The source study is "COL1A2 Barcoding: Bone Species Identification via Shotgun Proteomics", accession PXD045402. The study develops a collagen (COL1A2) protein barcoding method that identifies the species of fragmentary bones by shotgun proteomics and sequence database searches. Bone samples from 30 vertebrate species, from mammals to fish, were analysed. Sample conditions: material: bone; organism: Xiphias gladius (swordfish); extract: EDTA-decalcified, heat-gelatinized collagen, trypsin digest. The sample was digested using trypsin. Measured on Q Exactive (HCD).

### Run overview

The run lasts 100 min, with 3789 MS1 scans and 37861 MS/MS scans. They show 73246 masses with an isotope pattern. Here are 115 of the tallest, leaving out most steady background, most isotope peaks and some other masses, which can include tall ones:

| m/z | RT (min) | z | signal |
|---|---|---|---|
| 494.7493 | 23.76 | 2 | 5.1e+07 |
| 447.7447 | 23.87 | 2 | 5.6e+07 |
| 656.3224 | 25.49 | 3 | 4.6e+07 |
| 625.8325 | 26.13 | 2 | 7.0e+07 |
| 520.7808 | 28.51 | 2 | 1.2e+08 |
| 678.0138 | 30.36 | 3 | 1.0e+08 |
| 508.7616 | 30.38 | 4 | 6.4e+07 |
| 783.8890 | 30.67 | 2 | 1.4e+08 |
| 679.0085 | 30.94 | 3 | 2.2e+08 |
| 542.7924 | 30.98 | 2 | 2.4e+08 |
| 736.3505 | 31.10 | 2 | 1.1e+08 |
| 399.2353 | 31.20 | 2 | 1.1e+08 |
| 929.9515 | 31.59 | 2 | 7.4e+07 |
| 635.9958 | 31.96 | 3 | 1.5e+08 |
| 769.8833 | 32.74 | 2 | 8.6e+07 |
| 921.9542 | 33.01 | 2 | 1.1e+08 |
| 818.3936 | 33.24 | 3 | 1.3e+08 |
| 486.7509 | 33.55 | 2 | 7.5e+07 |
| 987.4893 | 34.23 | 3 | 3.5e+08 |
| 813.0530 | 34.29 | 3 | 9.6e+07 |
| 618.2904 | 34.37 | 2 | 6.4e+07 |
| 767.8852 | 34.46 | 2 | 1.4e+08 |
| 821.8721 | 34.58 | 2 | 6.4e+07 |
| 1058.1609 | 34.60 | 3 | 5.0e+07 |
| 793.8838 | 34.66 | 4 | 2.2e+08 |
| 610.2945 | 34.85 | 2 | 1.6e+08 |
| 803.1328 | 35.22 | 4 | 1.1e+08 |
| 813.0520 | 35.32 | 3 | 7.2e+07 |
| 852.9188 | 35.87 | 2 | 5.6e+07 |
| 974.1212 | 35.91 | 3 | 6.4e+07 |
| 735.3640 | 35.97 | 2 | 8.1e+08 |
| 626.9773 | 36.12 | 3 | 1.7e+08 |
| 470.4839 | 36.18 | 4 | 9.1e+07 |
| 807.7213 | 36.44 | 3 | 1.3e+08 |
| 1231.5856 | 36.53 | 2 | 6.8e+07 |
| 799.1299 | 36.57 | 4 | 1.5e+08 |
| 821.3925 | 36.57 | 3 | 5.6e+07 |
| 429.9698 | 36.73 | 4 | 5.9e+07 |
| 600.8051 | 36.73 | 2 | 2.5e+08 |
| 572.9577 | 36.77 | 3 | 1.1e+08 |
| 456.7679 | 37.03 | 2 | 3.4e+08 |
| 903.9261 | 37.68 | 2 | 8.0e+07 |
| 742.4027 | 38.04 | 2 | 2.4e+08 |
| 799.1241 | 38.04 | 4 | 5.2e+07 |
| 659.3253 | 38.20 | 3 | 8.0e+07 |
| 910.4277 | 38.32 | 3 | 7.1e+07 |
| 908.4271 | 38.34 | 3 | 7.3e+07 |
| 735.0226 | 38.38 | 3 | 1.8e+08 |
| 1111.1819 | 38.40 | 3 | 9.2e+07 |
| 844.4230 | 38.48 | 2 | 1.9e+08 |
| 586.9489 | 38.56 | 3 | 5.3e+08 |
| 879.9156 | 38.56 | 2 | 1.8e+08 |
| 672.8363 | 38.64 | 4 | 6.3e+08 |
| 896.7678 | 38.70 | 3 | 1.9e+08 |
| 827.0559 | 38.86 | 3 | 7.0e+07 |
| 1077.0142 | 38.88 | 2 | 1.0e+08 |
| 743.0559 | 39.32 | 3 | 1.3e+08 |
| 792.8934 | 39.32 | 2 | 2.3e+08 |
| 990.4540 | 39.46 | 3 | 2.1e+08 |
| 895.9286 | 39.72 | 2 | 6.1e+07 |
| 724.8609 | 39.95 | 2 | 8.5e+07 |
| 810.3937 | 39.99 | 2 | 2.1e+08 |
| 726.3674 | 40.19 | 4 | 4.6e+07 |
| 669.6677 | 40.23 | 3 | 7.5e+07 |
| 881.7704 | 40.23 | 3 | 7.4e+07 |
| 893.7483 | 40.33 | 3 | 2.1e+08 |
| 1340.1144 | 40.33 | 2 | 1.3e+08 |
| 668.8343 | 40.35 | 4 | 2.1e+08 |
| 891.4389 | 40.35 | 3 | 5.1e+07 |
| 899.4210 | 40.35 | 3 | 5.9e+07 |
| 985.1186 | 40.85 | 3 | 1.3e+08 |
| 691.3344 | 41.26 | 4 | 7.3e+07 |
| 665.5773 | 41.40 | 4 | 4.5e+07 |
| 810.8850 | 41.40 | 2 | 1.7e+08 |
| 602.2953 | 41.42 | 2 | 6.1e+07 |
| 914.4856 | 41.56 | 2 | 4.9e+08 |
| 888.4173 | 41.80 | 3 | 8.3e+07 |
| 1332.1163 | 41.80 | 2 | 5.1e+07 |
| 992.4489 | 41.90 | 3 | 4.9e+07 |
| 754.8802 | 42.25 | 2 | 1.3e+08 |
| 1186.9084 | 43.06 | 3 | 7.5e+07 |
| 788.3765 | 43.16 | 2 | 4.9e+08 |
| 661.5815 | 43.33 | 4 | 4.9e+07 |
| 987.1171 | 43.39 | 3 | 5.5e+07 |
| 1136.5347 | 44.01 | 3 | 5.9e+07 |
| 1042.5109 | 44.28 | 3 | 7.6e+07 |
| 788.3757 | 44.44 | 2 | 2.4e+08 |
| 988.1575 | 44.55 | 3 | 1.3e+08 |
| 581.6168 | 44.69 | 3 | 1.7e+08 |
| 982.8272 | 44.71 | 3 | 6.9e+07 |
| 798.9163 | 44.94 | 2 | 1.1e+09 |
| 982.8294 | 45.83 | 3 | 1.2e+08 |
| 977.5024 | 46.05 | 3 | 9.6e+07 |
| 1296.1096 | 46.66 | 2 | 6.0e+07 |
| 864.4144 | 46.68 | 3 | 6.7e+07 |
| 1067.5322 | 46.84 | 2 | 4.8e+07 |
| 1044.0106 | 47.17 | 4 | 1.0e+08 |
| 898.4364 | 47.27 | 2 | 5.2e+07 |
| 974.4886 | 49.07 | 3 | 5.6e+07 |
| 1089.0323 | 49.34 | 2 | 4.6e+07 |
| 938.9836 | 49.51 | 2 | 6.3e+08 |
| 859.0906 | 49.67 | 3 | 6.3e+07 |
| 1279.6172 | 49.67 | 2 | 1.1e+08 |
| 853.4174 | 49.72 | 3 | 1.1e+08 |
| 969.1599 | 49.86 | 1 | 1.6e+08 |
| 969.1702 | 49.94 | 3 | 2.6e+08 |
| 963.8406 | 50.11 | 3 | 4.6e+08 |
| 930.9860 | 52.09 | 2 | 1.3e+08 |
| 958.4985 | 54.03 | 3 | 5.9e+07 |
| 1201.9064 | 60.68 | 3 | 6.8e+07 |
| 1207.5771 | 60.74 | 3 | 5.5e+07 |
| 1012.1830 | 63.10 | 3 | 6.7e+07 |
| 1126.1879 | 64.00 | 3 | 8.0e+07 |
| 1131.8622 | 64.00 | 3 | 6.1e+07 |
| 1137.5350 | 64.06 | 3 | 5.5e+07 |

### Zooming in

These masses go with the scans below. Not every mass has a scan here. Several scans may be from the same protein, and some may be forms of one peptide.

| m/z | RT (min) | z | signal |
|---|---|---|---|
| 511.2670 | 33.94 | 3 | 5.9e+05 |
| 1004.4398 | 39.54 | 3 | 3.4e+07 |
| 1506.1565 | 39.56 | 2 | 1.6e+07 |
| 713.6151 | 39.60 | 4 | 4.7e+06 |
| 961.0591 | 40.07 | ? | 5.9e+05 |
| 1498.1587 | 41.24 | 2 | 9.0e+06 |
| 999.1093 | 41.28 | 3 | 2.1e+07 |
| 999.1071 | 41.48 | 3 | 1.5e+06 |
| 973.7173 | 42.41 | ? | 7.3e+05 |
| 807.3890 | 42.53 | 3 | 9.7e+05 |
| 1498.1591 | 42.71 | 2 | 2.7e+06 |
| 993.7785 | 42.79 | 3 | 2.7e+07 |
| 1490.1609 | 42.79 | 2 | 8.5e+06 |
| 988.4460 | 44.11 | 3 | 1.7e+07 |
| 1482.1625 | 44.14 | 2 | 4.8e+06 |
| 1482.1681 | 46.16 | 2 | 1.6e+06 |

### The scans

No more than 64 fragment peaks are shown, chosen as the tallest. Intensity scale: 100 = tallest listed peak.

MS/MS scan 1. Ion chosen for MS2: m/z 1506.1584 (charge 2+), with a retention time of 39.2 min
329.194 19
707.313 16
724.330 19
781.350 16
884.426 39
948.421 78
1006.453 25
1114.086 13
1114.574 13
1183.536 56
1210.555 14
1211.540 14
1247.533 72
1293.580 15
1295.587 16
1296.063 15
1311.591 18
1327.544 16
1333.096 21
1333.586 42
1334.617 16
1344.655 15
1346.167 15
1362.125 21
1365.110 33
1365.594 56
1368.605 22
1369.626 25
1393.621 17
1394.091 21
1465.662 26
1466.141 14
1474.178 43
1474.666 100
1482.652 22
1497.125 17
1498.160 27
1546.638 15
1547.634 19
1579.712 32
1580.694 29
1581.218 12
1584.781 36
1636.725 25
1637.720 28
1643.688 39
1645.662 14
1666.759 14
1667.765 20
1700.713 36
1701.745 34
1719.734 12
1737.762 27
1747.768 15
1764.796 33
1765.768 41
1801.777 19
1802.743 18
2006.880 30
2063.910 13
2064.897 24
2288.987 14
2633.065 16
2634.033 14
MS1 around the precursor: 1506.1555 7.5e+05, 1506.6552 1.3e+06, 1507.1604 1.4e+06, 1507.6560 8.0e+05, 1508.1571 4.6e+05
Annotated peaks: 948.42 -> y10, 1247.53 -> y13, 1183.54 -> y13-CH4SO, 1643.69 -> y17, 884.43 -> y10-CH4SO, 1700.71 -> y18, 1764.80 -> b20, 1637.72 -> y18-CH4SO isotope, 1737.76 -> y19-CH4SO, 1465.66 -> b17, 1006.45 -> b12, 1636.73 -> y18-CH4SO, 2064.90 -> b23 isotope, 1482.65 -> y16-CH4SO, 1368.61 -> b16, 724.33 -> b9, 1547.63 -> y16 isotope, 1801.78 -> y19, 1311.59 -> b15, 1497.13 -> p-H2O++, 781.35 -> b10, 1546.64 -> y16, 1747.77 -> b20-NH3, 1293.58 -> b15-H2O, 1210.56 -> b14, 2063.91 -> b23
Assignment: GPP[Oxidation]GPAGSSGPQGFTGPP[Oxidation]GEP[Oxidation]GEAGASGP[Oxidation]M[Oxidation]GP[Oxidation]R, probability 0.35
From: Type 1 collagen alpha 1 (COL1A1, Q5NT96, Paralichthys olivaceus), if the peptide is right

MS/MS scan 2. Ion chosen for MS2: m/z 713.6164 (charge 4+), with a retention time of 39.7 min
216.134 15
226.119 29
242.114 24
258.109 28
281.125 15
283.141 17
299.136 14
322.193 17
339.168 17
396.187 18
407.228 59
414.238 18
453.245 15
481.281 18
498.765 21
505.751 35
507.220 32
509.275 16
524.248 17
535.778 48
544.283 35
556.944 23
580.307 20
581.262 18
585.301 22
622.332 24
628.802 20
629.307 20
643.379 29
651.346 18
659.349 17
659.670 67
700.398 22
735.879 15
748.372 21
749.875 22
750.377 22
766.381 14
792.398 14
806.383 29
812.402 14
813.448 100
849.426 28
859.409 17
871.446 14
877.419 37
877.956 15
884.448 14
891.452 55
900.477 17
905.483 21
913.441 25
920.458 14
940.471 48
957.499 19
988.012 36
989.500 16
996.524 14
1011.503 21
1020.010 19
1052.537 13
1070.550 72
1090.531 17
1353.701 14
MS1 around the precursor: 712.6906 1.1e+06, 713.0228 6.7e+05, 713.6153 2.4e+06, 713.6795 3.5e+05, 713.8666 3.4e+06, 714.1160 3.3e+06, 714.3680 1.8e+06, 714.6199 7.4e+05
Annotated peaks: -
Assignment: unassigned

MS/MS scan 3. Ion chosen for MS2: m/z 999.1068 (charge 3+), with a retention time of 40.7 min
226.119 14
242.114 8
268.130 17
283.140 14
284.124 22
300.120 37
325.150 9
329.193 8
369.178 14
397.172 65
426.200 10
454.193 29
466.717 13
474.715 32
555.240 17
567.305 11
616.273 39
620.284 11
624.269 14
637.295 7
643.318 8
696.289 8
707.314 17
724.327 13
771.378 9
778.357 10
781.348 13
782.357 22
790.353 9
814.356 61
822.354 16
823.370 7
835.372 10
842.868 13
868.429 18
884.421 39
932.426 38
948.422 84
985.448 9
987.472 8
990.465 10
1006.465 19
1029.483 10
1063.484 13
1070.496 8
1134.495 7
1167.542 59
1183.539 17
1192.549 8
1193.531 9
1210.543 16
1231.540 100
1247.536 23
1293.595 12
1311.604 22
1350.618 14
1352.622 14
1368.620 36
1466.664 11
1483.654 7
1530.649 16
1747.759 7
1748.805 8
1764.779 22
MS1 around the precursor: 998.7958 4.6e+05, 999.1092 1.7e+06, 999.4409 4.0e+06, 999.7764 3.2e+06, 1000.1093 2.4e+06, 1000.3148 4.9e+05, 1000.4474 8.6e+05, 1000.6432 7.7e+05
Annotated peaks: 1231.54 -> y13, 397.17 -> PP[Oxidation]GE internal, 814.36 -> y17++, 1167.54 -> y13-CH4SO, 616.27 -> y13++, 932.43 -> y10, 300.12 -> P[Oxidation]GE internal, 1368.62 -> b16, 782.36 -> y17-CH4SO++, 1764.78 -> b20, 1311.60 -> b15, 1006.47 -> b12, 868.43 -> y10-CH4SO, 268.13 -> b3, 1210.54 -> b14, 1530.65 -> y16, 283.14 -> GPQ internal, 1350.62 -> b16-H2O, 226.12 -> PQ internal, 369.18 -> TGPP[Oxidation] internal, 842.87 -> y18++, 781.35 -> b10, 724.33 -> b9, 1063.48 -> b13, 466.72 -> y10++, 1293.60 -> b15-H2O, 325.15 -> b4, 1193.53 -> b14-NH3, 242.11 -> SGP internal, 1192.55 -> b14-H2O, 329.19 -> y3, 1747.76 -> b20-NH3, 637.30 -> b8
Assignment: GPP[Oxidation]GPAGSSGPQGFTGPP[Oxidation]GEP[Oxidation]GEAGASGP[Oxidation]M[Oxidation]GPR, probability 0.35
From: Type 1 collagen alpha 1 (COL1A1, Q5NT96, Paralichthys olivaceus), if the peptide is right

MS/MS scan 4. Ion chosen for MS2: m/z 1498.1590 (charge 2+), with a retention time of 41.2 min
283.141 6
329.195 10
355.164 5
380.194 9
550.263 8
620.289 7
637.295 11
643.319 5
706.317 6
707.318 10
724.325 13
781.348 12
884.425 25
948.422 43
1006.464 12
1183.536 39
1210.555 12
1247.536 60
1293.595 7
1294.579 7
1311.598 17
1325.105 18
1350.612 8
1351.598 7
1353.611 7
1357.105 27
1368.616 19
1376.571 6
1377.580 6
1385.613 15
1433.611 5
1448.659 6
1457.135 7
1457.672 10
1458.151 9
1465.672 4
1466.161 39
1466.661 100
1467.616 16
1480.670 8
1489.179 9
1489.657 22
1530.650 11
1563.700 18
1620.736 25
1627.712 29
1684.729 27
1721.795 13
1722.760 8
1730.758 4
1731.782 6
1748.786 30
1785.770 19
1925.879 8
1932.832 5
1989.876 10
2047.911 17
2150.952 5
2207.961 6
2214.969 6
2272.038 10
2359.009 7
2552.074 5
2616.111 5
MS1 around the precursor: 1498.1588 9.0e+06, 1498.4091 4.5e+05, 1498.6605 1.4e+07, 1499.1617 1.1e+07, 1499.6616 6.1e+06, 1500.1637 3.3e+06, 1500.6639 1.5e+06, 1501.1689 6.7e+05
Annotated peaks: 1466.66 -> y16-CH4SO, 1247.54 -> y13, 948.42 -> y10, 1466.16 -> p-CH4SO++, 1183.54 -> y13-CH4SO, 1748.79 -> b20, 1627.71 -> y17, 1684.73 -> y18, 884.43 -> y10-CH4SO, 1620.74 -> y18-CH4SO, 1489.66 -> p-NH3++, 1368.62 -> b16, 1785.77 -> y19, 1563.70 -> y17-CH4SO, 2047.91 -> b23, 1311.60 -> b15, 724.33 -> b9, 1210.56 -> b14, 1006.46 -> b12, 781.35 -> b10, 1530.65 -> y16, 637.30 -> b8, 1989.88 -> y21, 1489.18 -> p-H2O++, 550.26 -> b7, 1350.61 -> b16-H2O, 1293.60 -> b15-H2O, 1351.60 -> b16-NH3, 2359.01 -> y25, 1294.58 -> b15-NH3, 1731.78 -> b20-NH3, 1448.66 -> b17-NH3, 283.14 -> GPQ internal, 1377.58 -> y14 isotope, 1376.57 -> y14, 706.32 -> b9-H2O, 2214.97 -> y23, 1433.61 -> y15, 1932.83 -> y20, 1730.76 -> b20-H2O, 1465.67 -> b17
Assignment: GPP[Oxidation]GPAGSSGPQGFTGPPGEP[Oxidation]GEAGASGP[Oxidation]M[Oxidation]GP[Oxidation]R, probability 0.35
From: Type 1 collagen alpha 1 (COL1A1, Q5NT96, Paralichthys olivaceus), if the peptide is right

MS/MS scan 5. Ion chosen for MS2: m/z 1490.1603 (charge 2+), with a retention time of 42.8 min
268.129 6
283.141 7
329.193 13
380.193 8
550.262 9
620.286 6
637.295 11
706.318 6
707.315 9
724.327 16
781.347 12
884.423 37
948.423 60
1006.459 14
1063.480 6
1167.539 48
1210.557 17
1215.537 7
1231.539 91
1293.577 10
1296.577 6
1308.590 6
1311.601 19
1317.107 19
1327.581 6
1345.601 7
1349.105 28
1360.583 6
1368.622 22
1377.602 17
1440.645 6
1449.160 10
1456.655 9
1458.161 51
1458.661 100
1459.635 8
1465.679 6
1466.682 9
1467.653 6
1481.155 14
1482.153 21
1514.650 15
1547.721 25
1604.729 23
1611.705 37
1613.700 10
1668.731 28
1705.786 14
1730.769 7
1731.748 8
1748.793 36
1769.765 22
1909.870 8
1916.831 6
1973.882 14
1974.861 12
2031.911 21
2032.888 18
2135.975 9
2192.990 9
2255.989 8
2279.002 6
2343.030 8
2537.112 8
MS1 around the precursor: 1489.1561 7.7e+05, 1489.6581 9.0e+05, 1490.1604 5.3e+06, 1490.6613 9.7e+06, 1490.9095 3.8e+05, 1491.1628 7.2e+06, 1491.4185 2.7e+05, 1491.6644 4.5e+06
Annotated peaks: 1458.66 -> p-CH4SO++ isotope, 1231.54 -> y13, 948.42 -> y10, 1458.16 -> p-CH4SO++, 1167.54 -> y13-CH4SO, 1611.71 -> y17, 884.42 -> y10-CH4SO, 1748.79 -> b20, 1668.73 -> y18, 1604.73 -> y18-CH4SO, 1769.77 -> y19, 1368.62 -> b16, 2031.91 -> b23, 1311.60 -> b15, 1210.56 -> b14, 724.33 -> b9, 1514.65 -> y16, 1481.16 -> p-H2O++, 1705.79 -> y19-CH4SO, 1006.46 -> b12, 1973.88 -> y21, 781.35 -> b10, 637.30 -> b8, 1293.58 -> b15-H2O, 550.26 -> b7, 1466.68 -> b17 isotope, 1909.87 -> y21-CH4SO, 2255.99 -> y24, 2343.03 -> y25, 1731.75 -> b20-NH3, 1730.77 -> b20-H2O, 1215.54 -> y26++, 283.14 -> GPQ internal, 1296.58 -> y14-CH4SO, 1063.48 -> b13, 706.32 -> b9-H2O, 1360.58 -> y14, 268.13 -> b3, 1465.68 -> b17, 1916.83 -> y20
Assignment: GPP[Oxidation]GPAGSSGPQGFTGPPGEPGEAGASGP[Oxidation]M[Oxidation]GP[Oxidation]R, probability 0.30 / GP[Oxidation]PGPAGSSGPQGFTGPPGEP[Oxidation]GEAGASGP[Oxidation]M[Oxidation]GPR, probability 0.05
From: Type 1 collagen alpha 1 (COL1A1, Q5NT96, Paralichthys olivaceus), if the peptide is right

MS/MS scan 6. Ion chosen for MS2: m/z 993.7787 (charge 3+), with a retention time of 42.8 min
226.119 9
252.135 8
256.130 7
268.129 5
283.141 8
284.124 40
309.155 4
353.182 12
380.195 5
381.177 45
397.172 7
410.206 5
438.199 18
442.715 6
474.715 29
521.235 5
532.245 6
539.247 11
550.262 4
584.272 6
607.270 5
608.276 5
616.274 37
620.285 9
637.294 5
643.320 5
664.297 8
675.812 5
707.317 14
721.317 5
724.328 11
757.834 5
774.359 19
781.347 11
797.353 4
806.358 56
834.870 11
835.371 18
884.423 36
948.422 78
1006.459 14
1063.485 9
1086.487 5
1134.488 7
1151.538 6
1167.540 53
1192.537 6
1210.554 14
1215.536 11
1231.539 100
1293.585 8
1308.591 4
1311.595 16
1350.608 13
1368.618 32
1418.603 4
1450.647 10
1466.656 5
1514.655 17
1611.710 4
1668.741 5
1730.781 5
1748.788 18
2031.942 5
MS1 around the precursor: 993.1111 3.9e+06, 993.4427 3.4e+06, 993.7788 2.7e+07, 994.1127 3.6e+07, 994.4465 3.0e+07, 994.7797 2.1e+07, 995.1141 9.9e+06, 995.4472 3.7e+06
Annotated peaks: 1231.54 -> y13, 948.42 -> y10, 806.36 -> y17++, 1167.54 -> y13-CH4SO, 381.18 -> PPGE internal, 284.12 -> PGE internal, 616.27 -> y13++, 884.42 -> y10-CH4SO, 1368.62 -> b16, 474.72 -> y10++, 774.36 -> y17-CH4SO++, 1748.79 -> b20, 438.20 -> PGEPG internal, 835.37 -> y18++ isotope, 1514.66 -> y16, 1311.60 -> b15, 1210.55 -> b14, 1006.46 -> b12, 1350.61 -> b16-H2O, 353.18 -> TGPP internal, 724.33 -> b9, 834.87 -> y18++, 781.35 -> b10, 1215.54 -> y26++, 226.12 -> PQ internal, 1063.49 -> b13, 1293.59 -> b15-H2O, 283.14 -> GPQ internal, 252.14 -> GPP internal, 256.13 -> TGP internal, 1134.49 -> y12, 1192.54 -> b14-H2O, 442.72 -> y10-CH4SO++, 584.27 -> y13-CH4SO++, 757.83 -> y16++, 637.29 -> b8, 607.27 -> y13-H2O++, 1730.78 -> b20-H2O, 1668.74 -> y18, 268.13 -> b3, 797.35 -> y17-H2O++, 1611.71 -> y17, 550.26 -> b7, 309.16 -> GPPG internal
Assignment: GPP[Oxidation]GPAGSSGPQGFTGPPGEPGEAGASGP[Oxidation]M[Oxidation]GP[Oxidation]R, probability 0.20 / GPPGP[Oxidation]AGSSGPQGFTGPPGEPGEAGASGP[Oxidation]M[Oxidation]GP[Oxidation]R, probability 0.15
From: Type 1 collagen alpha 1 (COL1A1, Q5NT96, Paralichthys olivaceus), if the peptide is right

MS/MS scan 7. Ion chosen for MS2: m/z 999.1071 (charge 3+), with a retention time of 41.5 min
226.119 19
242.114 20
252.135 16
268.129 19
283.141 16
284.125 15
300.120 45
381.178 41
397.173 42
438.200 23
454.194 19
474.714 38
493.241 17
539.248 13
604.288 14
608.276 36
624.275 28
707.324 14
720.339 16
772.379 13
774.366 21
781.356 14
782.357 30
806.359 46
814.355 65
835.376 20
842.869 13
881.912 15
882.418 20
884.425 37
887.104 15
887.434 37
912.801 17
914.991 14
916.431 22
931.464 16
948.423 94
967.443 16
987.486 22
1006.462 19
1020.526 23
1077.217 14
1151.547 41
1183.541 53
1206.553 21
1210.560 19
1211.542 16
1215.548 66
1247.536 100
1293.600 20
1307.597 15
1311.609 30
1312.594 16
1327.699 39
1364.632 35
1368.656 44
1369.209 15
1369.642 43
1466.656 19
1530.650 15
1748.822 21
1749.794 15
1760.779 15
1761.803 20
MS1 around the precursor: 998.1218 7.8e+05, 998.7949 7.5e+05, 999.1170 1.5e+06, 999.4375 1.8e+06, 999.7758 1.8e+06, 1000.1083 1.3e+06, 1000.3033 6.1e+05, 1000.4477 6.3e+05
Annotated peaks: 1247.54 -> y13, 948.42 -> y10, 814.36 -> y17++, 1183.54 -> y13-CH4SO, 300.12 -> GEP[Oxidation] internal, 397.17 -> PGEP[Oxidation] internal, 381.18 -> PPGE internal, 474.71 -> y10++, 884.43 -> y10-CH4SO, 1311.61 -> b15, 782.36 -> y17-CH4SO++, 624.28 -> y13++, 242.11 -> SGP internal, 1293.60 -> b15-H2O, 226.12 -> GPA internal, 1466.66 -> y16-CH4SO, 454.19 -> PGEP[Oxidation]G internal, 1210.56 -> b14, 268.13 -> b3, 1006.46 -> b12, 493.24 -> b6, 252.14 -> GPP internal, 283.14 -> GPQ internal, 1530.65 -> y16, 284.13 -> PGE internal, 781.36 -> b10, 842.87 -> y18++
Assignment: GPP[Oxidation]GPAGSSGPQGFTGPPGEP[Oxidation]GEAGASGP[Oxidation]M[Oxidation]GP[Oxidation]R, probability 0.35
From: Type 1 collagen alpha 1 (COL1A1, Q5NT96, Paralichthys olivaceus), if the peptide is right

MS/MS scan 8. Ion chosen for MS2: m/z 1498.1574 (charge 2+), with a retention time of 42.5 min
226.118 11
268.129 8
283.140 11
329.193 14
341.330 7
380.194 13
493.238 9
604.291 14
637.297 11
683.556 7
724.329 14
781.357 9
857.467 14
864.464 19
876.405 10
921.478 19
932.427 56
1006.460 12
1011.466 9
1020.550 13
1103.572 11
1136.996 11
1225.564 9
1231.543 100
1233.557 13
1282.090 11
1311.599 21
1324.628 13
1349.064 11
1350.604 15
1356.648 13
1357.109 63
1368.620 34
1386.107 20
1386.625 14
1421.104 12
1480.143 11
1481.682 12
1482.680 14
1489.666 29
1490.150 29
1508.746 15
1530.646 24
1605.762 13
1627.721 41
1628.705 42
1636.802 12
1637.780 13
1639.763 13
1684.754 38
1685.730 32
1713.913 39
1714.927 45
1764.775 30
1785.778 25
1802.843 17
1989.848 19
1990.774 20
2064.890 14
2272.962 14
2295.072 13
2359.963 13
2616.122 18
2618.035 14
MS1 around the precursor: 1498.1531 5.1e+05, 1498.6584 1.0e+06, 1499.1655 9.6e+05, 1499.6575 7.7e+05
Annotated peaks: 1231.54 -> y13, 932.43 -> y10, 1627.72 -> y17, 1684.75 -> y18, 1368.62 -> b16, 1764.78 -> b20, 1489.67 -> p-NH3++, 1785.78 -> y19, 1530.65 -> y16, 1311.60 -> b15, 1989.85 -> y21, 1350.60 -> b16-H2O, 329.19 -> y3, 724.33 -> b9, 380.19 -> PGPAG internal, 1006.46 -> b12, 283.14 -> GPQ internal, 637.30 -> b8, 226.12 -> PQ internal, 493.24 -> b6, 781.36 -> b10, 268.13 -> b3
Assignment: GP[Oxidation]PGPAGSSGPQGFTGPP[Oxidation]GEP[Oxidation]GEAGASGP[Oxidation]M[Oxidation]GPR, probability 0.30 / GPP[Oxidation]GPAGSSGPQGFTGP[Oxidation]PGEP[Oxidation]GEAGASGP[Oxidation]M[Oxidation]GPR, probability 0.10
From: Type 1 collagen alpha 1 (COL1A1, Q5NT96, Paralichthys olivaceus), if the peptide is right

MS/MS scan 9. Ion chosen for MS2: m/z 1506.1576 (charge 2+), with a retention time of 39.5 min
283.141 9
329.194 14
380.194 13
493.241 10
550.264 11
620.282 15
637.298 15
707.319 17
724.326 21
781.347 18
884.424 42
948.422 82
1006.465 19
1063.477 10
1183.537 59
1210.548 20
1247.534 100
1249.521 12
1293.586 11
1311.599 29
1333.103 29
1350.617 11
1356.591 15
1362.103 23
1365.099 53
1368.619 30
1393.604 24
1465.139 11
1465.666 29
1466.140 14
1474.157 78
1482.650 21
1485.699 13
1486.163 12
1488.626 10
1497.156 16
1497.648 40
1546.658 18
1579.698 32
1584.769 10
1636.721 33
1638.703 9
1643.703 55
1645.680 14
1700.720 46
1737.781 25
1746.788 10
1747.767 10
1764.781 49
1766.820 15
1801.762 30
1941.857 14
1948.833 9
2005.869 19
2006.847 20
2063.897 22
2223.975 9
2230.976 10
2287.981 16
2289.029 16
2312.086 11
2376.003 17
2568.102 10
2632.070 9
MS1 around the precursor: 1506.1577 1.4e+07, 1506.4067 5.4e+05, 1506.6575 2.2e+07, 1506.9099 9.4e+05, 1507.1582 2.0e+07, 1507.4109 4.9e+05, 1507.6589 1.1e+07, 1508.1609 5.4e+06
Annotated peaks: 1247.53 -> y13, 948.42 -> y10, 1474.16 -> p-CH4SO++, 1183.54 -> y13-CH4SO, 1643.70 -> y17, 1764.78 -> b20, 1700.72 -> y18, 884.42 -> y10-CH4SO, 1497.65 -> p-NH3++, 1636.72 -> y18-CH4SO, 1579.70 -> y17-CH4SO, 1801.76 -> y19, 1368.62 -> b16, 1465.67 -> b17, 1311.60 -> b15, 1737.78 -> y19-CH4SO, 2063.90 -> b23, 724.33 -> b9, 1482.65 -> y16-CH4SO, 1210.55 -> b14, 2005.87 -> y21, 1006.47 -> b12, 1546.66 -> y16, 781.35 -> b10, 2287.98 -> y24, 1497.16 -> p-H2O++, 637.30 -> b8, 1941.86 -> y21-CH4SO, 1350.62 -> b16-H2O, 1293.59 -> b15-H2O, 550.26 -> b7, 2230.98 -> y23, 493.24 -> b6, 1063.48 -> b13, 1747.77 -> b20-NH3, 1746.79 -> b20-H2O, 283.14 -> GPQ internal, 1948.83 -> y20
Assignment: GPP[Oxidation]GPAGSSGPQGFTGPP[Oxidation]GEP[Oxidation]GEAGASGP[Oxidation]M[Oxidation]GP[Oxidation]R, probability 0.35
From: Type 1 collagen alpha 1 (COL1A1, Q5NT96, Paralichthys olivaceus), if the peptide is right

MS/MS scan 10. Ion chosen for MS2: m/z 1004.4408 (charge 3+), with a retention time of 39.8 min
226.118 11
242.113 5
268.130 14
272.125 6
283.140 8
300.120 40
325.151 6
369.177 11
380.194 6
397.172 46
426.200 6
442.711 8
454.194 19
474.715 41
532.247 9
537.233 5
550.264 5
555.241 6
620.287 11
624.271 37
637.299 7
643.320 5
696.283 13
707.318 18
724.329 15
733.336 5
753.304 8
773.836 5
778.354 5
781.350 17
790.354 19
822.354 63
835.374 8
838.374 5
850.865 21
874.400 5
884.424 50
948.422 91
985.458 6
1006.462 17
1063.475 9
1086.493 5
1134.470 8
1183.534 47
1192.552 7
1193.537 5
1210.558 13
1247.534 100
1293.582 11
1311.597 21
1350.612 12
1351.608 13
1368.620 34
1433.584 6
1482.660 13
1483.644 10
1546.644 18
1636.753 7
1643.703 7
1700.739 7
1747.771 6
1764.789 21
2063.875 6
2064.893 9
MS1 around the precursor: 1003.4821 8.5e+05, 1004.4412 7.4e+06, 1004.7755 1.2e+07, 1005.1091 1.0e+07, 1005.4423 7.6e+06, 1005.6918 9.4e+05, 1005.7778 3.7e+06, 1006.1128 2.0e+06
Annotated peaks: 1247.53 -> y13, 948.42 -> y10, 822.35 -> y17++, 884.42 -> y10-CH4SO, 1183.53 -> y13-CH4SO, 397.17 -> PP[Oxidation]GE internal, 474.72 -> y10++, 300.12 -> P[Oxidation]GE internal, 624.27 -> y13++, 1368.62 -> b16, 1764.79 -> b20, 850.87 -> y18++, 1311.60 -> b15, 790.35 -> y17-CH4SO++, 1546.64 -> y16, 781.35 -> b10, 1006.46 -> b12, 724.33 -> b9, 268.13 -> b3, 1210.56 -> b14, 1351.61 -> b16-NH3, 1350.61 -> b16-H2O, 226.12 -> PQ internal, 1293.58 -> b15-H2O, 369.18 -> TGPP[Oxidation] internal, 532.25 -> b7-H2O, 1063.48 -> b13, 283.14 -> GPQ internal, 1192.55 -> b14-H2O, 1643.70 -> y17, 637.30 -> b8, 1747.77 -> b20-NH3, 325.15 -> b4, 550.26 -> b7, 242.11 -> SGP internal, 1193.54 -> b14-NH3
Assignment: GPP[Oxidation]GPAGSSGPQGFTGPP[Oxidation]GEP[Oxidation]GEAGASGP[Oxidation]M[Oxidation]GP[Oxidation]R, probability 0.70
From: Type 1 collagen alpha 1 (COL1A1, Q5NT96, Paralichthys olivaceus), if the peptide is right

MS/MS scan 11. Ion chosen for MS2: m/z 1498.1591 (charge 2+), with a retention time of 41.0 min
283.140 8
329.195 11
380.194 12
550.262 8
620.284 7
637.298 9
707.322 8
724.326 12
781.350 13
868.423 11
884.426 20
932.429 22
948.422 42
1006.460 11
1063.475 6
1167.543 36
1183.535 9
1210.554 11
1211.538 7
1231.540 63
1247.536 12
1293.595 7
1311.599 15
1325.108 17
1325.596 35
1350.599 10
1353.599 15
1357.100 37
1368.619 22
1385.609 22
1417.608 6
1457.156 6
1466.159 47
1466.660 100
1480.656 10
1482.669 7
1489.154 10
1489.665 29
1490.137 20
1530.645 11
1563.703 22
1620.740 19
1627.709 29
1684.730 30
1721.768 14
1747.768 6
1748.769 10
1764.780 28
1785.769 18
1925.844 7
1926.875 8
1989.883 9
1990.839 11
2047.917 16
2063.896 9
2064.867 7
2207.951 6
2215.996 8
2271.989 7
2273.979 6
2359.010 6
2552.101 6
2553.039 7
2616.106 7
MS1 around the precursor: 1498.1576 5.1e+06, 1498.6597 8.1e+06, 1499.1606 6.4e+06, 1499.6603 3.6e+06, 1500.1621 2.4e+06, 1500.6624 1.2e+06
Annotated peaks: 1466.66 -> y16-CH4SO, 1231.54 -> y13, 1466.16 -> p-CH4SO++, 1167.54 -> y13-CH4SO, 1684.73 -> y18, 1627.71 -> y17, 1489.67 -> p-NH3++, 1764.78 -> b20, 932.43 -> y10, 1368.62 -> b16, 1563.70 -> y17-CH4SO, 1785.77 -> y19, 1311.60 -> b15, 1353.60 -> y15-CH4SO, 1721.77 -> y19-CH4SO, 781.35 -> b10, 724.33 -> b9, 868.42 -> y10-CH4SO, 329.20 -> y3, 1530.65 -> y16, 1006.46 -> b12, 1210.55 -> b14, 1350.60 -> b16-H2O, 1489.15 -> p-H2O++, 1748.77 -> b20-NH3 isotope, 637.30 -> b8, 1989.88 -> y21, 2063.90 -> b23, 550.26 -> b7, 283.14 -> GPQ internal, 2271.99 -> y24, 1293.60 -> b15-H2O, 1747.77 -> b20-NH3, 2359.01 -> y25, 1063.48 -> b13, 1417.61 -> y15
Assignment: GPP[Oxidation]GPAGSSGPQGFTGPP[Oxidation]GEP[Oxidation]GEAGASGP[Oxidation]M[Oxidation]GPR, probability 0.35
From: Type 1 collagen alpha 1 (COL1A1, Q5NT96, Paralichthys olivaceus), if the peptide is right

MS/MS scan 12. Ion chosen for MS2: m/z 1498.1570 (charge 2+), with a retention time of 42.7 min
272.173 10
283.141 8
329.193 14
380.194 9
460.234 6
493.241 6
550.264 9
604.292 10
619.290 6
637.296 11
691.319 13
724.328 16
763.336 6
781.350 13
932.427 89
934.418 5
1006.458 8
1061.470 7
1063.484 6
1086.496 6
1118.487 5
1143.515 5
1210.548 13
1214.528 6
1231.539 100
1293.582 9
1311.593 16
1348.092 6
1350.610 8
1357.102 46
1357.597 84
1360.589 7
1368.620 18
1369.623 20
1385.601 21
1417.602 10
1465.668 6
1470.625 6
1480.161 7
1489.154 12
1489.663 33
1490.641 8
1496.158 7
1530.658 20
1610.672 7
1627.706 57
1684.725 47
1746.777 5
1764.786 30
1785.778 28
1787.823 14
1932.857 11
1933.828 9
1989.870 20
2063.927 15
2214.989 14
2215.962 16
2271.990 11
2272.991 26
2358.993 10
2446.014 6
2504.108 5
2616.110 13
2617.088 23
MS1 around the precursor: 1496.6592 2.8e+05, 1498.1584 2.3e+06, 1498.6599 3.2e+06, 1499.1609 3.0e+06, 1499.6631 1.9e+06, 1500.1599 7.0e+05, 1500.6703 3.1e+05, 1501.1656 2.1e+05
Annotated peaks: 1231.54 -> y13, 932.43 -> y10, 1627.71 -> y17, 1684.73 -> y18, 1489.66 -> p-NH3++, 1764.79 -> b20, 1785.78 -> y19, 2272.99 -> y24 isotope, 1530.66 -> y16, 1369.62 -> b16 isotope, 1989.87 -> y21, 1368.62 -> b16, 1311.59 -> b15, 724.33 -> b9, 2063.93 -> b23, 329.19 -> y3, 2214.99 -> y23, 1210.55 -> b14, 781.35 -> b10, 1489.15 -> p-H2O++, 637.30 -> b8, 1932.86 -> y20, 2271.99 -> y24, 272.17 -> y2, 1417.60 -> y15, 550.26 -> b7, 1293.58 -> b15-H2O, 283.14 -> GPQ internal, 1006.46 -> b12, 1350.61 -> b16-H2O, 1610.67 -> y17-NH3, 1360.59 -> y14, 1061.47 -> y11, 1214.53 -> y13-NH3, 1063.48 -> b13, 493.24 -> b6, 763.34 -> b10-H2O, 619.29 -> b8-H2O, 1465.67 -> b17, 1746.78 -> b20-H2O, 1118.49 -> y12
Assignment: GPP[Oxidation]GPAGSSGPQGFTGPP[Oxidation]GEP[Oxidation]GEAGASGP[Oxidation]M[Oxidation]GPR, probability 0.65
From: Type 1 collagen alpha 1 (COL1A1, Q5NT96, Paralichthys olivaceus), if the peptide is right

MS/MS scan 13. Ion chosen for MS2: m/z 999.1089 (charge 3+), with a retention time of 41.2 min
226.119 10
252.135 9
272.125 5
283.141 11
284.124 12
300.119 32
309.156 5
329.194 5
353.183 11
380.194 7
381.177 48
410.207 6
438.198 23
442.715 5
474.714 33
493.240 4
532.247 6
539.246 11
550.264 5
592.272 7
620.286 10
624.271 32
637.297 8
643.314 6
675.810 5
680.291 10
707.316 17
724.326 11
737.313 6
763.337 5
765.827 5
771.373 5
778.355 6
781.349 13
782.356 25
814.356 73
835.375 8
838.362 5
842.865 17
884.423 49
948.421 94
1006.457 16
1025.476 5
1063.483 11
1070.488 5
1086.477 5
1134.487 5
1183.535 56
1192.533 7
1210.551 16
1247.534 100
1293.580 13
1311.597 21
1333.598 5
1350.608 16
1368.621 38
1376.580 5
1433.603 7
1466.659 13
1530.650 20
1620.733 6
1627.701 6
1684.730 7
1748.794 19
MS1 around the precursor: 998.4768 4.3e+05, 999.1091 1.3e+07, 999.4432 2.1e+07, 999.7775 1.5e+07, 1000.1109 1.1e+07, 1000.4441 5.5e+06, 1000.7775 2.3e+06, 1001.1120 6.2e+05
Annotated peaks: 1247.53 -> y13, 948.42 -> y10, 814.36 -> y17++, 1183.54 -> y13-CH4SO, 884.42 -> y10-CH4SO, 381.18 -> PPGE internal, 1368.62 -> b16, 474.71 -> y10++, 300.12 -> GEP[Oxidation] internal, 624.27 -> y13++, 782.36 -> y17-CH4SO++, 1311.60 -> b15, 1530.65 -> y16, 1748.79 -> b20, 842.87 -> y18++, 1006.46 -> b12, 1210.55 -> b14, 1350.61 -> b16-H2O, 1466.66 -> y16-CH4SO, 781.35 -> b10, 1293.58 -> b15-H2O, 284.12 -> PGE internal, 724.33 -> b9, 1063.48 -> b13, 353.18 -> TGPP internal, 283.14 -> GPQ internal, 226.12 -> PQ internal, 252.14 -> b3, 637.30 -> b8, 1192.53 -> b14-H2O, 1433.60 -> y15, 1684.73 -> y18, 592.27 -> y13-CH4SO++, 1627.70 -> y17, 532.25 -> b7-H2O, 1620.73 -> y18-CH4SO, 765.83 -> y16++, 1134.49 -> y12, 442.72 -> y10-CH4SO++, 550.26 -> b7, 1070.49 -> y12-CH4SO, 1376.58 -> y14, 763.34 -> b10-H2O, 309.16 -> b4, 493.24 -> b6
Assignment: GPPGP[Oxidation]AGSSGPQGFTGPPGEP[Oxidation]GEAGASGP[Oxidation]M[Oxidation]GP[Oxidation]R, probability 0.45 / GPP[Oxidation]GPAGSSGPQGFTGPPGEP[Oxidation]GEAGASGP[Oxidation]M[Oxidation]GP[Oxidation]R, probability 0.20 / PGPGP[Oxidation]AGSSGPQGFTGPPGEP[Oxidation]GEAGASGP[Oxidation]M[Oxidation]GP[Oxidation]R, probability 0.10
From: Type 1 collagen alpha 1 (COL1A1, Q5NT96, Paralichthys olivaceus), if the peptide is right

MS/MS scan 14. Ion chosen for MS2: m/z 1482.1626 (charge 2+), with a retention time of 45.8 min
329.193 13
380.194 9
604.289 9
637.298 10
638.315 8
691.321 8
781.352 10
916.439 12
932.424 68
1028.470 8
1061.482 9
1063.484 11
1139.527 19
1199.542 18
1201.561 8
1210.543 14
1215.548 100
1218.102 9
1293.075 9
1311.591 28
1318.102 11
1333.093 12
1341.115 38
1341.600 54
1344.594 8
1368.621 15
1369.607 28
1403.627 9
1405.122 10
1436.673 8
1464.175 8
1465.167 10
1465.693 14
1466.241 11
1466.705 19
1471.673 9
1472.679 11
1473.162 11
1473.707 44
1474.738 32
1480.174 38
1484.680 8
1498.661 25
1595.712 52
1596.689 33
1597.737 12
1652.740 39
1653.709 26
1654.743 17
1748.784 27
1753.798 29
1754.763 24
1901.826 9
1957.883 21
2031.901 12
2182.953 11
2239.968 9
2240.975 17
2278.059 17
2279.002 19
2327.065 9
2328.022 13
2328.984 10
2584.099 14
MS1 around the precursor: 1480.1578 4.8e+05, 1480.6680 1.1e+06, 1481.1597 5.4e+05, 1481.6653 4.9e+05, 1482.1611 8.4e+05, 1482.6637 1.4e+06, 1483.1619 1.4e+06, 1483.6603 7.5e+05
Annotated peaks: 1215.55 -> y13, 1595.71 -> y17, 1652.74 -> y18, 1753.80 -> y19, 1311.59 -> b15, 1748.78 -> b20, 1498.66 -> y16, 1957.88 -> y21, 1466.71 -> b17 isotope, 2240.98 -> y24 isotope, 1368.62 -> b16, 1210.54 -> b14, 1465.69 -> b17, 329.19 -> y3, 916.44 -> y10, 1473.16 -> p-H2O++, 2182.95 -> y23, 1063.48 -> b13, 781.35 -> b10, 1405.12 -> y31++, 637.30 -> b8, 2327.07 -> y25, 1901.83 -> b22-NH3, 2239.97 -> y24, 1344.59 -> y14
Assignment: GPP[Oxidation]GPAGSSGPQGFTGPPGEP[Oxidation]GEAGASGPM[Oxidation]GPR, probability 0.15 / GPP[Oxidation]GPAGSSGPQGFTGPPGEPGEAGASGP[Oxidation]M[Oxidation]GPR, probability 0.10 / GPP[Oxidation]GPAGSSGPQGFTGPPGEP[Oxidation]GEAGASGP[Oxidation]MGPR, probability 0.10
From: Type 1 collagen alpha 1 (COL1A1, Q5NT96, Paralichthys olivaceus), if the peptide is right

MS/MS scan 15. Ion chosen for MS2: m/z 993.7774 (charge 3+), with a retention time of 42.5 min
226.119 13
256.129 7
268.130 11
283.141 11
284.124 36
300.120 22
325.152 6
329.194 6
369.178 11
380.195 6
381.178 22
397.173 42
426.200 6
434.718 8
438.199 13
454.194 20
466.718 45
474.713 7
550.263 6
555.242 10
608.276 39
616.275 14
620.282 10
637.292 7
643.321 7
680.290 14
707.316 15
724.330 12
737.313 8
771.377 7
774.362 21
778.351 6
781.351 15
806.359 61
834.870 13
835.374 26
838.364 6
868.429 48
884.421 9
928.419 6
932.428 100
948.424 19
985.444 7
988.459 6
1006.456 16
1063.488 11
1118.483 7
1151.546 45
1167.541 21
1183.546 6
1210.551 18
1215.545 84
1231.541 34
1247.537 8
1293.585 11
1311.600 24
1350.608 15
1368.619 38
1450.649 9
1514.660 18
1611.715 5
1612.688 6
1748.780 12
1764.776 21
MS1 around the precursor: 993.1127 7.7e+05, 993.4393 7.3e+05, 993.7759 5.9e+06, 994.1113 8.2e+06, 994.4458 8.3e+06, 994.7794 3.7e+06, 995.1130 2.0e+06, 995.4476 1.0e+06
Annotated peaks: 932.43 -> y10, 1215.55 -> y13, 806.36 -> y17++, 868.43 -> y10-CH4SO, 466.72 -> y10++, 1151.55 -> y13-CH4SO, 397.17 -> PP[Oxidation]GE internal, 608.28 -> y13++, 1368.62 -> b16, 284.12 -> GEP internal, 835.37 -> y18++ isotope, 1311.60 -> b15, 300.12 -> P[Oxidation]GE internal, 774.36 -> y17-CH4SO++, 1764.78 -> b20, 454.19 -> P[Oxidation]GEPG internal, 1514.66 -> y16, 1210.55 -> b14, 1006.46 -> b12, 1350.61 -> b16-H2O, 781.35 -> b10, 226.12 -> PQ internal, 834.87 -> y18++, 724.33 -> b9, 369.18 -> TGPP[Oxidation] internal, 268.13 -> b3, 1063.49 -> b13, 283.14 -> GPQ internal, 1293.59 -> b15-H2O, 434.72 -> y10-CH4SO++, 256.13 -> TGP internal, 1118.48 -> y12, 637.29 -> b8, 988.46 -> b12-H2O, 325.15 -> b4, 329.19 -> y3, 550.26 -> b7, 1611.72 -> y17
Assignment: GPP[Oxidation]GPAGSSGPQGFTGPP[Oxidation]GEPGEAGASGP[Oxidation]M[Oxidation]GPR, probability 0.70
From: Type 1 collagen alpha 1 (COL1A1, Q5NT96, Paralichthys olivaceus), if the peptide is right

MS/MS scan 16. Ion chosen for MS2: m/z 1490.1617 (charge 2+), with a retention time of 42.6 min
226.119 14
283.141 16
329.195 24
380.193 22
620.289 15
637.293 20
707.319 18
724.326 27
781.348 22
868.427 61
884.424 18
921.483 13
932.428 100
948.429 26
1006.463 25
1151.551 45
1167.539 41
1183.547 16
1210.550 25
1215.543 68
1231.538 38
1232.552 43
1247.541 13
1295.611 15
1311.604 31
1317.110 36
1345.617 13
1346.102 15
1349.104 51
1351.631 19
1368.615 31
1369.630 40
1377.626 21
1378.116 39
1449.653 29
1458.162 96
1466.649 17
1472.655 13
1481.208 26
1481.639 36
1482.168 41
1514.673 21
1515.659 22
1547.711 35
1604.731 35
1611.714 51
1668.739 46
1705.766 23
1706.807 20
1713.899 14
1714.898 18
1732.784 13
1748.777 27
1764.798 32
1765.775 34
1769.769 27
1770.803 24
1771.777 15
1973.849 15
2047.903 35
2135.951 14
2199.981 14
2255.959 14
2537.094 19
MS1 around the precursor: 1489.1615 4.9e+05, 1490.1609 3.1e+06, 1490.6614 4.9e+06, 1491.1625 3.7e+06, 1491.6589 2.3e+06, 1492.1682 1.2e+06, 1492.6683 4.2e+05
Annotated peaks: 932.43 -> y10, 1458.16 -> p-CH4SO++, 1215.54 -> y26++, 868.43 -> y10-CH4SO, 1611.71 -> y17, 1668.74 -> y18, 1232.55 -> y13 isotope, 1167.54 -> y13-CH4SO, 1369.63 -> b16 isotope, 1231.54 -> y13, 1481.64 -> p-NH3++, 1547.71 -> y17-CH4SO, 2047.90 -> b23, 1604.73 -> y18-CH4SO, 1368.62 -> b16, 1311.60 -> b15, 1748.78 -> b20, 1769.77 -> y19, 724.33 -> b9, 1006.46 -> b12, 1210.55 -> b14, 329.20 -> y3, 781.35 -> b10, 1514.67 -> y16, 637.29 -> b8, 283.14 -> GPQ internal, 1973.85 -> y21, 226.12 -> GPA internal, 2255.96 -> y24
Assignment: GPP[Oxidation]GPAGSSGPQGFTGPPGEP[Oxidation]GEAGASGP[Oxidation]M[Oxidation]GPR, probability 0.35
From: Type 1 collagen alpha 1 (COL1A1, Q5NT96, Paralichthys olivaceus), if the peptide is right

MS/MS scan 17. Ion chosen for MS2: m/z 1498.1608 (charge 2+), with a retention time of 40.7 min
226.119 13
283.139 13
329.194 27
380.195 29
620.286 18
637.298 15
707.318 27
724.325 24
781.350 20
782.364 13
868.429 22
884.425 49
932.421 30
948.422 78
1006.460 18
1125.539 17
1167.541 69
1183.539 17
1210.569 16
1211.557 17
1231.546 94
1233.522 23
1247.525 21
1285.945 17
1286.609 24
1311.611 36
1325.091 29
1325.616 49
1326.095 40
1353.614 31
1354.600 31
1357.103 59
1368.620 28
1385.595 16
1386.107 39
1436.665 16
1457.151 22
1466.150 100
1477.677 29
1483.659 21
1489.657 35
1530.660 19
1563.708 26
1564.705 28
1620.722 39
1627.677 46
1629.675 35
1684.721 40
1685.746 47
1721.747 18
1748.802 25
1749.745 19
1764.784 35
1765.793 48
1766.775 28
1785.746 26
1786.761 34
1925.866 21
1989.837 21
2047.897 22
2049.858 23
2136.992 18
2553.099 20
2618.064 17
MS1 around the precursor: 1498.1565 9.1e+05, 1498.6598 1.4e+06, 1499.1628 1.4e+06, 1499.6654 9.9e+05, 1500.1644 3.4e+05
Annotated peaks: 1231.55 -> y13, 1167.54 -> y13-CH4SO, 1765.79 -> b20 isotope, 1627.68 -> y17, 1684.72 -> y18, 1620.72 -> y18-CH4SO, 1311.61 -> b15, 1489.66 -> p-NH3++, 1764.78 -> b20, 1786.76 -> y19 isotope, 932.42 -> y10, 380.20 -> PGPAG internal, 1368.62 -> b16, 1564.71 -> y17-CH4SO isotope, 329.19 -> y3, 1785.75 -> y19, 1563.71 -> y17-CH4SO, 724.33 -> b9, 868.43 -> y10-CH4SO, 1989.84 -> y21, 1925.87 -> y21-CH4SO, 781.35 -> b10, 1530.66 -> y16, 1006.46 -> b12, 1210.57 -> b14, 637.30 -> b8, 226.12 -> GPA internal, 283.14 -> GPQ internal
Assignment: GP[Oxidation]PGPAGSSGPQGFTGPP[Oxidation]GEP[Oxidation]GEAGASGP[Oxidation]M[Oxidation]GPR, probability 0.25 / GPP[Oxidation]GPAGSSGPQGFTGPP[Oxidation]GEPGEAGASGP[Oxidation]M[Oxidation]GP[Oxidation]R, probability 0.10
From: Type 1 collagen alpha 1 (COL1A1, Q5NT96, Paralichthys olivaceus), if the peptide is right

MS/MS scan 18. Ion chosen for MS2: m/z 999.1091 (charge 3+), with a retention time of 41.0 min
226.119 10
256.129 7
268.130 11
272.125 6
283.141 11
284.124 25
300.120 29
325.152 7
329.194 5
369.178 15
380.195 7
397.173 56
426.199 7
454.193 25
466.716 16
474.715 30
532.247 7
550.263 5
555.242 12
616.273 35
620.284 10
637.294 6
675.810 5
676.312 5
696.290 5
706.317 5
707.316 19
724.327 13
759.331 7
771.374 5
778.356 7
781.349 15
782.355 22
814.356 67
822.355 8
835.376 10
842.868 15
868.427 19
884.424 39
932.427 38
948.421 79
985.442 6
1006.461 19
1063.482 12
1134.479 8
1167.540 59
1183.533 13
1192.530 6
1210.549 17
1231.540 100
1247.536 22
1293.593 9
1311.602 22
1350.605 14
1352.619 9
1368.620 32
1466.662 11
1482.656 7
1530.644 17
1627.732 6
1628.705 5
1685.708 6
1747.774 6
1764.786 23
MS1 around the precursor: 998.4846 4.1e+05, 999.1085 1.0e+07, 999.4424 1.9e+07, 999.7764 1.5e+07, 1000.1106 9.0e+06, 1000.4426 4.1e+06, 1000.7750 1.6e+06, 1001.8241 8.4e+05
Annotated peaks: 1231.54 -> y13, 814.36 -> y17++, 1167.54 -> y13-CH4SO, 397.17 -> PP[Oxidation]GE internal, 932.43 -> y10, 616.27 -> y13++, 1368.62 -> b16, 300.12 -> P[Oxidation]GE internal, 1764.79 -> b20, 1311.60 -> b15, 782.36 -> y17-CH4SO++, 868.43 -> y10-CH4SO, 1006.46 -> b12, 1210.55 -> b14, 1530.64 -> y16, 466.72 -> y10++, 369.18 -> TGPP[Oxidation] internal, 842.87 -> y18++, 781.35 -> b10, 1350.61 -> b16-H2O, 724.33 -> b9, 1063.48 -> b13, 268.13 -> b3, 1466.66 -> y16-CH4SO, 283.14 -> GPQ internal, 226.12 -> PQ internal, 1293.59 -> b15-H2O, 532.25 -> b7-H2O, 325.15 -> b4, 256.13 -> TGP internal, 1747.77 -> b20-NH3, 1192.53 -> b14-H2O, 637.29 -> b8, 329.19 -> y3, 550.26 -> b7, 706.32 -> b9-H2O
Assignment: GPP[Oxidation]GPAGSSGPQGFTGPP[Oxidation]GEP[Oxidation]GEAGASGP[Oxidation]M[Oxidation]GPR, probability 0.35
From: Type 1 collagen alpha 1 (COL1A1, Q5NT96, Paralichthys olivaceus), if the peptide is right

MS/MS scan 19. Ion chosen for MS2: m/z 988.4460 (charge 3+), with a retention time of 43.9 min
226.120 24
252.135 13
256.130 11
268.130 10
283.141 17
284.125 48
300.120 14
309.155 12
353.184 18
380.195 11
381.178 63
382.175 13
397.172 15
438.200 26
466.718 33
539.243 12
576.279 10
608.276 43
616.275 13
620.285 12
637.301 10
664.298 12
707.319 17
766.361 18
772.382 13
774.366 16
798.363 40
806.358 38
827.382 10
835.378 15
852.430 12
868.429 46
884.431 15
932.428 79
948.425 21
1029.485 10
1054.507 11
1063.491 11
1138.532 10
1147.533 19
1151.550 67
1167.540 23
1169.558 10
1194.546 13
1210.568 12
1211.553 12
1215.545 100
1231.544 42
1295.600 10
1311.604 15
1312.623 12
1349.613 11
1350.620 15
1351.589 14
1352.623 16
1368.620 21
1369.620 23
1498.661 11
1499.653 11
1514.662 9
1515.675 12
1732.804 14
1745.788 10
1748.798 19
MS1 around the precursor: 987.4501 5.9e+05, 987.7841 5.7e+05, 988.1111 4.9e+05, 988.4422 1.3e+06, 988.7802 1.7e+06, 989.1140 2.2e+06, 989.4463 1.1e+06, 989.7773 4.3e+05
Annotated peaks: -
Assignment: no confident match

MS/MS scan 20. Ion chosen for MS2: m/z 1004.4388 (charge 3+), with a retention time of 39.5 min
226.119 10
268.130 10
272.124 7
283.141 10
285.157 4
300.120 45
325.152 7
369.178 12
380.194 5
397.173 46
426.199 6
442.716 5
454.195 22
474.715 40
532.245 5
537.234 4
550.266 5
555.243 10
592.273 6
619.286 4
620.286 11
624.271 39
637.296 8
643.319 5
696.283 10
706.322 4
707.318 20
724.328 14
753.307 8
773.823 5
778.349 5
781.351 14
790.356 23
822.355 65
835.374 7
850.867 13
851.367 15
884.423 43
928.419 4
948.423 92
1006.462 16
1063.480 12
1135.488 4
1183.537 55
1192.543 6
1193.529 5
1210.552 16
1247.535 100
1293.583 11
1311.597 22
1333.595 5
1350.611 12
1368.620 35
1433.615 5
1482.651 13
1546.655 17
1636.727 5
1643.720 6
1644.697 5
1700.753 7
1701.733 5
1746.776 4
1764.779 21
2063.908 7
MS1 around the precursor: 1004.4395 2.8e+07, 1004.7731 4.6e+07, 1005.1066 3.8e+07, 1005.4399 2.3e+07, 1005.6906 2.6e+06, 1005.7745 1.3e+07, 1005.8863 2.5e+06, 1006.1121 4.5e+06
Annotated peaks: 1247.54 -> y13, 948.42 -> y10, 822.36 -> y17++, 1183.54 -> y13-CH4SO, 397.17 -> PP[Oxidation]GE internal, 300.12 -> P[Oxidation]GE internal, 884.42 -> y10-CH4SO, 474.72 -> y10++, 624.27 -> y13++, 1368.62 -> b16, 790.36 -> y17-CH4SO++, 1311.60 -> b15, 1764.78 -> b20, 1546.66 -> y16, 1210.55 -> b14, 1006.46 -> b12, 851.37 -> y18++ isotope, 724.33 -> b9, 781.35 -> b10, 1482.65 -> y16-CH4SO, 850.87 -> y18++, 1350.61 -> b16-H2O, 369.18 -> TGPP[Oxidation] internal, 1063.48 -> b13, 1293.58 -> b15-H2O, 226.12 -> PQ internal, 283.14 -> GPQ internal, 268.13 -> b3, 637.30 -> b8, 325.15 -> b4, 2063.91 -> b23, 1192.54 -> b14-H2O, 592.27 -> y13-CH4SO++, 442.72 -> y10-CH4SO++, 1193.53 -> b14-NH3, 1636.73 -> y18-CH4SO, 550.27 -> b7, 773.82 -> y16++, 706.32 -> b9-H2O, 619.29 -> b8-H2O, 1746.78 -> b20-H2O, 1135.49 -> y24-H2O++
Assignment: GPP[Oxidation]GPAGSSGPQGFTGPP[Oxidation]GEP[Oxidation]GEAGASGP[Oxidation]M[Oxidation]GP[Oxidation]R, probability 0.35
From: Type 1 collagen alpha 1 (COL1A1, Q5NT96, Paralichthys olivaceus), if the peptide is right

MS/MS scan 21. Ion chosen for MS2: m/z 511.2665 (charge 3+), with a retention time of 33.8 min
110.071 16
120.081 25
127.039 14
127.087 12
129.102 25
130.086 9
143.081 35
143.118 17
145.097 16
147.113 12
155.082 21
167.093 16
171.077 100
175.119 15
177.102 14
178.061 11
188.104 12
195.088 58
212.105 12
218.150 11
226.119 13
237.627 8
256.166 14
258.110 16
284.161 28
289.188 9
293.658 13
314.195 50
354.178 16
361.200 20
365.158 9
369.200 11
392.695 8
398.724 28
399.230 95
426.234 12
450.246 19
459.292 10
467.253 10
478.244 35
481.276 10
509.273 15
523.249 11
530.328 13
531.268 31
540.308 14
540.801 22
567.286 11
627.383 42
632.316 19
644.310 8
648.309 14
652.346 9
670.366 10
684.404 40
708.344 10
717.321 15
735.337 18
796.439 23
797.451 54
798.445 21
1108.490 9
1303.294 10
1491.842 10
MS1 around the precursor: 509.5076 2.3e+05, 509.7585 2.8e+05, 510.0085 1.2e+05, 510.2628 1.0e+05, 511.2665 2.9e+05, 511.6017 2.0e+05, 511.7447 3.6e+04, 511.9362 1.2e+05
Annotated peaks: 171.08 -> P[Oxidation]G internal, 399.23 -> y9++, 195.09 -> b2, 797.45 -> y9, 314.20 -> y7++, 627.38 -> y7, 684.40 -> y8, 143.08 -> AA internal, 478.24 -> b5, 284.16 -> P[Oxidation]GL internal, 129.10 -> y1-H2O, 155.08 -> GP internal, 450.25 -> a5, 735.34 -> b8, 110.07 -> immonium H, 145.10 -> y3++, 167.09 -> a2, 258.11 -> P[Oxidation]GS internal, 509.27 -> P[Oxidation]GPAGL internal, 256.17 -> LAA internal, 648.31 -> b7, 530.33 -> y6, 226.12 -> GPA internal, 147.11 -> y1, 127.09 -> GP-CO internal, 218.15 -> y2, 481.28 -> PAGLAA internal, 459.29 -> y5, 365.16 -> b4, 130.09 -> y1-NH3, 289.19 -> y3
Assignment: GHP[Oxidation]GLP[Oxidation]GSP[Oxidation]GPAGLAAK, probability 0.75
From: Collagen, type X, alpha 1a (A0A3B4UMV3, Seriola dumerili), if the peptide is right

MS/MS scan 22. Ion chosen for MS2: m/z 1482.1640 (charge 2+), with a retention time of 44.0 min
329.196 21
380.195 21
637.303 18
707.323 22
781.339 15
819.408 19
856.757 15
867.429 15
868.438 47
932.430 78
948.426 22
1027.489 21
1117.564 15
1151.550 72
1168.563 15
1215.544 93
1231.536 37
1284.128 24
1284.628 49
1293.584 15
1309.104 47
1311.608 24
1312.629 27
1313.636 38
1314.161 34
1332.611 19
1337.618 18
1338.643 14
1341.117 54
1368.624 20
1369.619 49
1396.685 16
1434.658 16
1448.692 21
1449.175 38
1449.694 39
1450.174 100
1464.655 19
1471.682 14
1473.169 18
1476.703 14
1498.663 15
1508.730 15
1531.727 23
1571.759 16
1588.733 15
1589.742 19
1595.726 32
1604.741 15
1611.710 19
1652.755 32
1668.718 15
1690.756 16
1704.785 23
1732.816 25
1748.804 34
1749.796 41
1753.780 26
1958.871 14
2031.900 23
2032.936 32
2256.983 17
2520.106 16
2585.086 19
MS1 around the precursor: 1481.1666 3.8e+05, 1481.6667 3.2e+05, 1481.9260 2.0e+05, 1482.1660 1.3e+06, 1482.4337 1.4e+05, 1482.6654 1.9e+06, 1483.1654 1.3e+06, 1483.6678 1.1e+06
Annotated peaks: 1450.17 -> p-CH4SO++, 1215.54 -> y13, 932.43 -> y10, 1151.55 -> y13-CH4SO, 1749.80 -> b20 isotope, 1748.80 -> b20, 1652.76 -> y18, 1595.73 -> y17, 1753.78 -> y19, 1311.61 -> b15, 1531.73 -> y17-CH4SO, 2031.90 -> b23, 329.20 -> y3, 1368.62 -> b16, 1589.74 -> y18-CH4SO isotope, 1337.62 -> y15-CH4SO, 1473.17 -> p-H2O++, 637.30 -> b8, 1434.66 -> y16-CH4SO, 1293.58 -> b15-H2O, 1588.73 -> y18-CH4SO, 1498.66 -> y16, 781.34 -> b10
Assignment: GPP[Oxidation]GPAGSSGPQGFTGPPGEPGEAGASGP[Oxidation]M[Oxidation]GPR, probability 0.30
From: Type 1 collagen alpha 1 (COL1A1, Q5NT96, Paralichthys olivaceus), if the peptide is right

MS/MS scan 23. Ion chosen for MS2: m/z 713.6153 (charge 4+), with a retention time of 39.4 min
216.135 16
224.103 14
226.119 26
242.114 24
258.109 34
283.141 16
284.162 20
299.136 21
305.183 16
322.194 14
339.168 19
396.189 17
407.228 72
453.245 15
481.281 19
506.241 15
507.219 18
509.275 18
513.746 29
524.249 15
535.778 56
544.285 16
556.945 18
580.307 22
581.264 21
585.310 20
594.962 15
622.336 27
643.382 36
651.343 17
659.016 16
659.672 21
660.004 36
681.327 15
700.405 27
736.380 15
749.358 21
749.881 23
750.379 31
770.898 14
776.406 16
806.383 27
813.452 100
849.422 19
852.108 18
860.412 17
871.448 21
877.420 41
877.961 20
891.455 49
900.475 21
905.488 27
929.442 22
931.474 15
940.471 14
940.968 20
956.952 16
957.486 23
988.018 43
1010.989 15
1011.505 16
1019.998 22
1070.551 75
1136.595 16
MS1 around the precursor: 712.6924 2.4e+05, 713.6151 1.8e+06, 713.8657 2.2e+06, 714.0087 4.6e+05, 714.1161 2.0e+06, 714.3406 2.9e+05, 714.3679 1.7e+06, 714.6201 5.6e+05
Annotated peaks: -
Assignment: none found

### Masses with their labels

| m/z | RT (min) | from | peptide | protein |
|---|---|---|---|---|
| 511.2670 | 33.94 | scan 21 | GHP[Oxidation]GLP[Oxidation]GSP[Oxidation]GPAGLAAK (uncertain) | Collagen, type X, alpha 1a (A0A3B4UMV3), if the peptide is right |
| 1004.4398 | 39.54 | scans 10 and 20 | GPP[Oxidation]GPAGSSGPQGFTGPP[Oxidation]GEP[Oxidation]GEAGASGP[Oxidation]M[Oxidation]GP[Oxidation]R (uncertain) | COL1A1, if the peptide is right |
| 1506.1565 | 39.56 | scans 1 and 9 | GPP[Oxidation]GPAGSSGPQGFTGPP[Oxidation]GEP[Oxidation]GEAGASGP[Oxidation]M[Oxidation]GP[Oxidation]R (only a guess) | COL1A1, if the peptide is right |
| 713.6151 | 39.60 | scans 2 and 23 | no label | - |
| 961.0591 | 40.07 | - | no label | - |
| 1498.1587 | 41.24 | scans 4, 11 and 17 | GPP[Oxidation]GPAGSSGPQGFTGPPGEP[Oxidation]GEAGASGP[Oxidation]M[Oxidation]GP[Oxidation]R (only a guess) | COL1A1, if the peptide is right |
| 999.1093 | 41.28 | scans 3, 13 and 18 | GPPGP[Oxidation]AGSSGPQGFTGPPGEP[Oxidation]GEAGASGP[Oxidation]M[Oxidation]GP[Oxidation]R (only a guess) | COL1A1, if the peptide is right |
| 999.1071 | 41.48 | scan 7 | GPP[Oxidation]GPAGSSGPQGFTGPPGEP[Oxidation]GEAGASGP[Oxidation]M[Oxidation]GP[Oxidation]R (only a guess) | COL1A1, if the peptide is right |
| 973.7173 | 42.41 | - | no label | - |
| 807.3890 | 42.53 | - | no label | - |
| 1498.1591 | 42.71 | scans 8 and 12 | GPP[Oxidation]GPAGSSGPQGFTGPP[Oxidation]GEP[Oxidation]GEAGASGP[Oxidation]M[Oxidation]GPR (uncertain) | COL1A1, if the peptide is right |
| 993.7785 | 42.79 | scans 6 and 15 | GPP[Oxidation]GPAGSSGPQGFTGPP[Oxidation]GEPGEAGASGP[Oxidation]M[Oxidation]GPR (uncertain) | COL1A1, if the peptide is right |
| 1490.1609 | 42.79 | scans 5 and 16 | GPP[Oxidation]GPAGSSGPQGFTGPPGEP[Oxidation]GEAGASGP[Oxidation]M[Oxidation]GPR (only a guess) | COL1A1, if the peptide is right |
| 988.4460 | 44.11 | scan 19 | no label | - |
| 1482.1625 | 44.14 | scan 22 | GPP[Oxidation]GPAGSSGPQGFTGPPGEPGEAGASGP[Oxidation]M[Oxidation]GPR (only a guess) | COL1A1, if the peptide is right |
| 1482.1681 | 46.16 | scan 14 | GPP[Oxidation]GPAGSSGPQGFTGPPGEP[Oxidation]GEAGASGPM[Oxidation]GPR (only a guess) | COL1A1, if the peptide is right |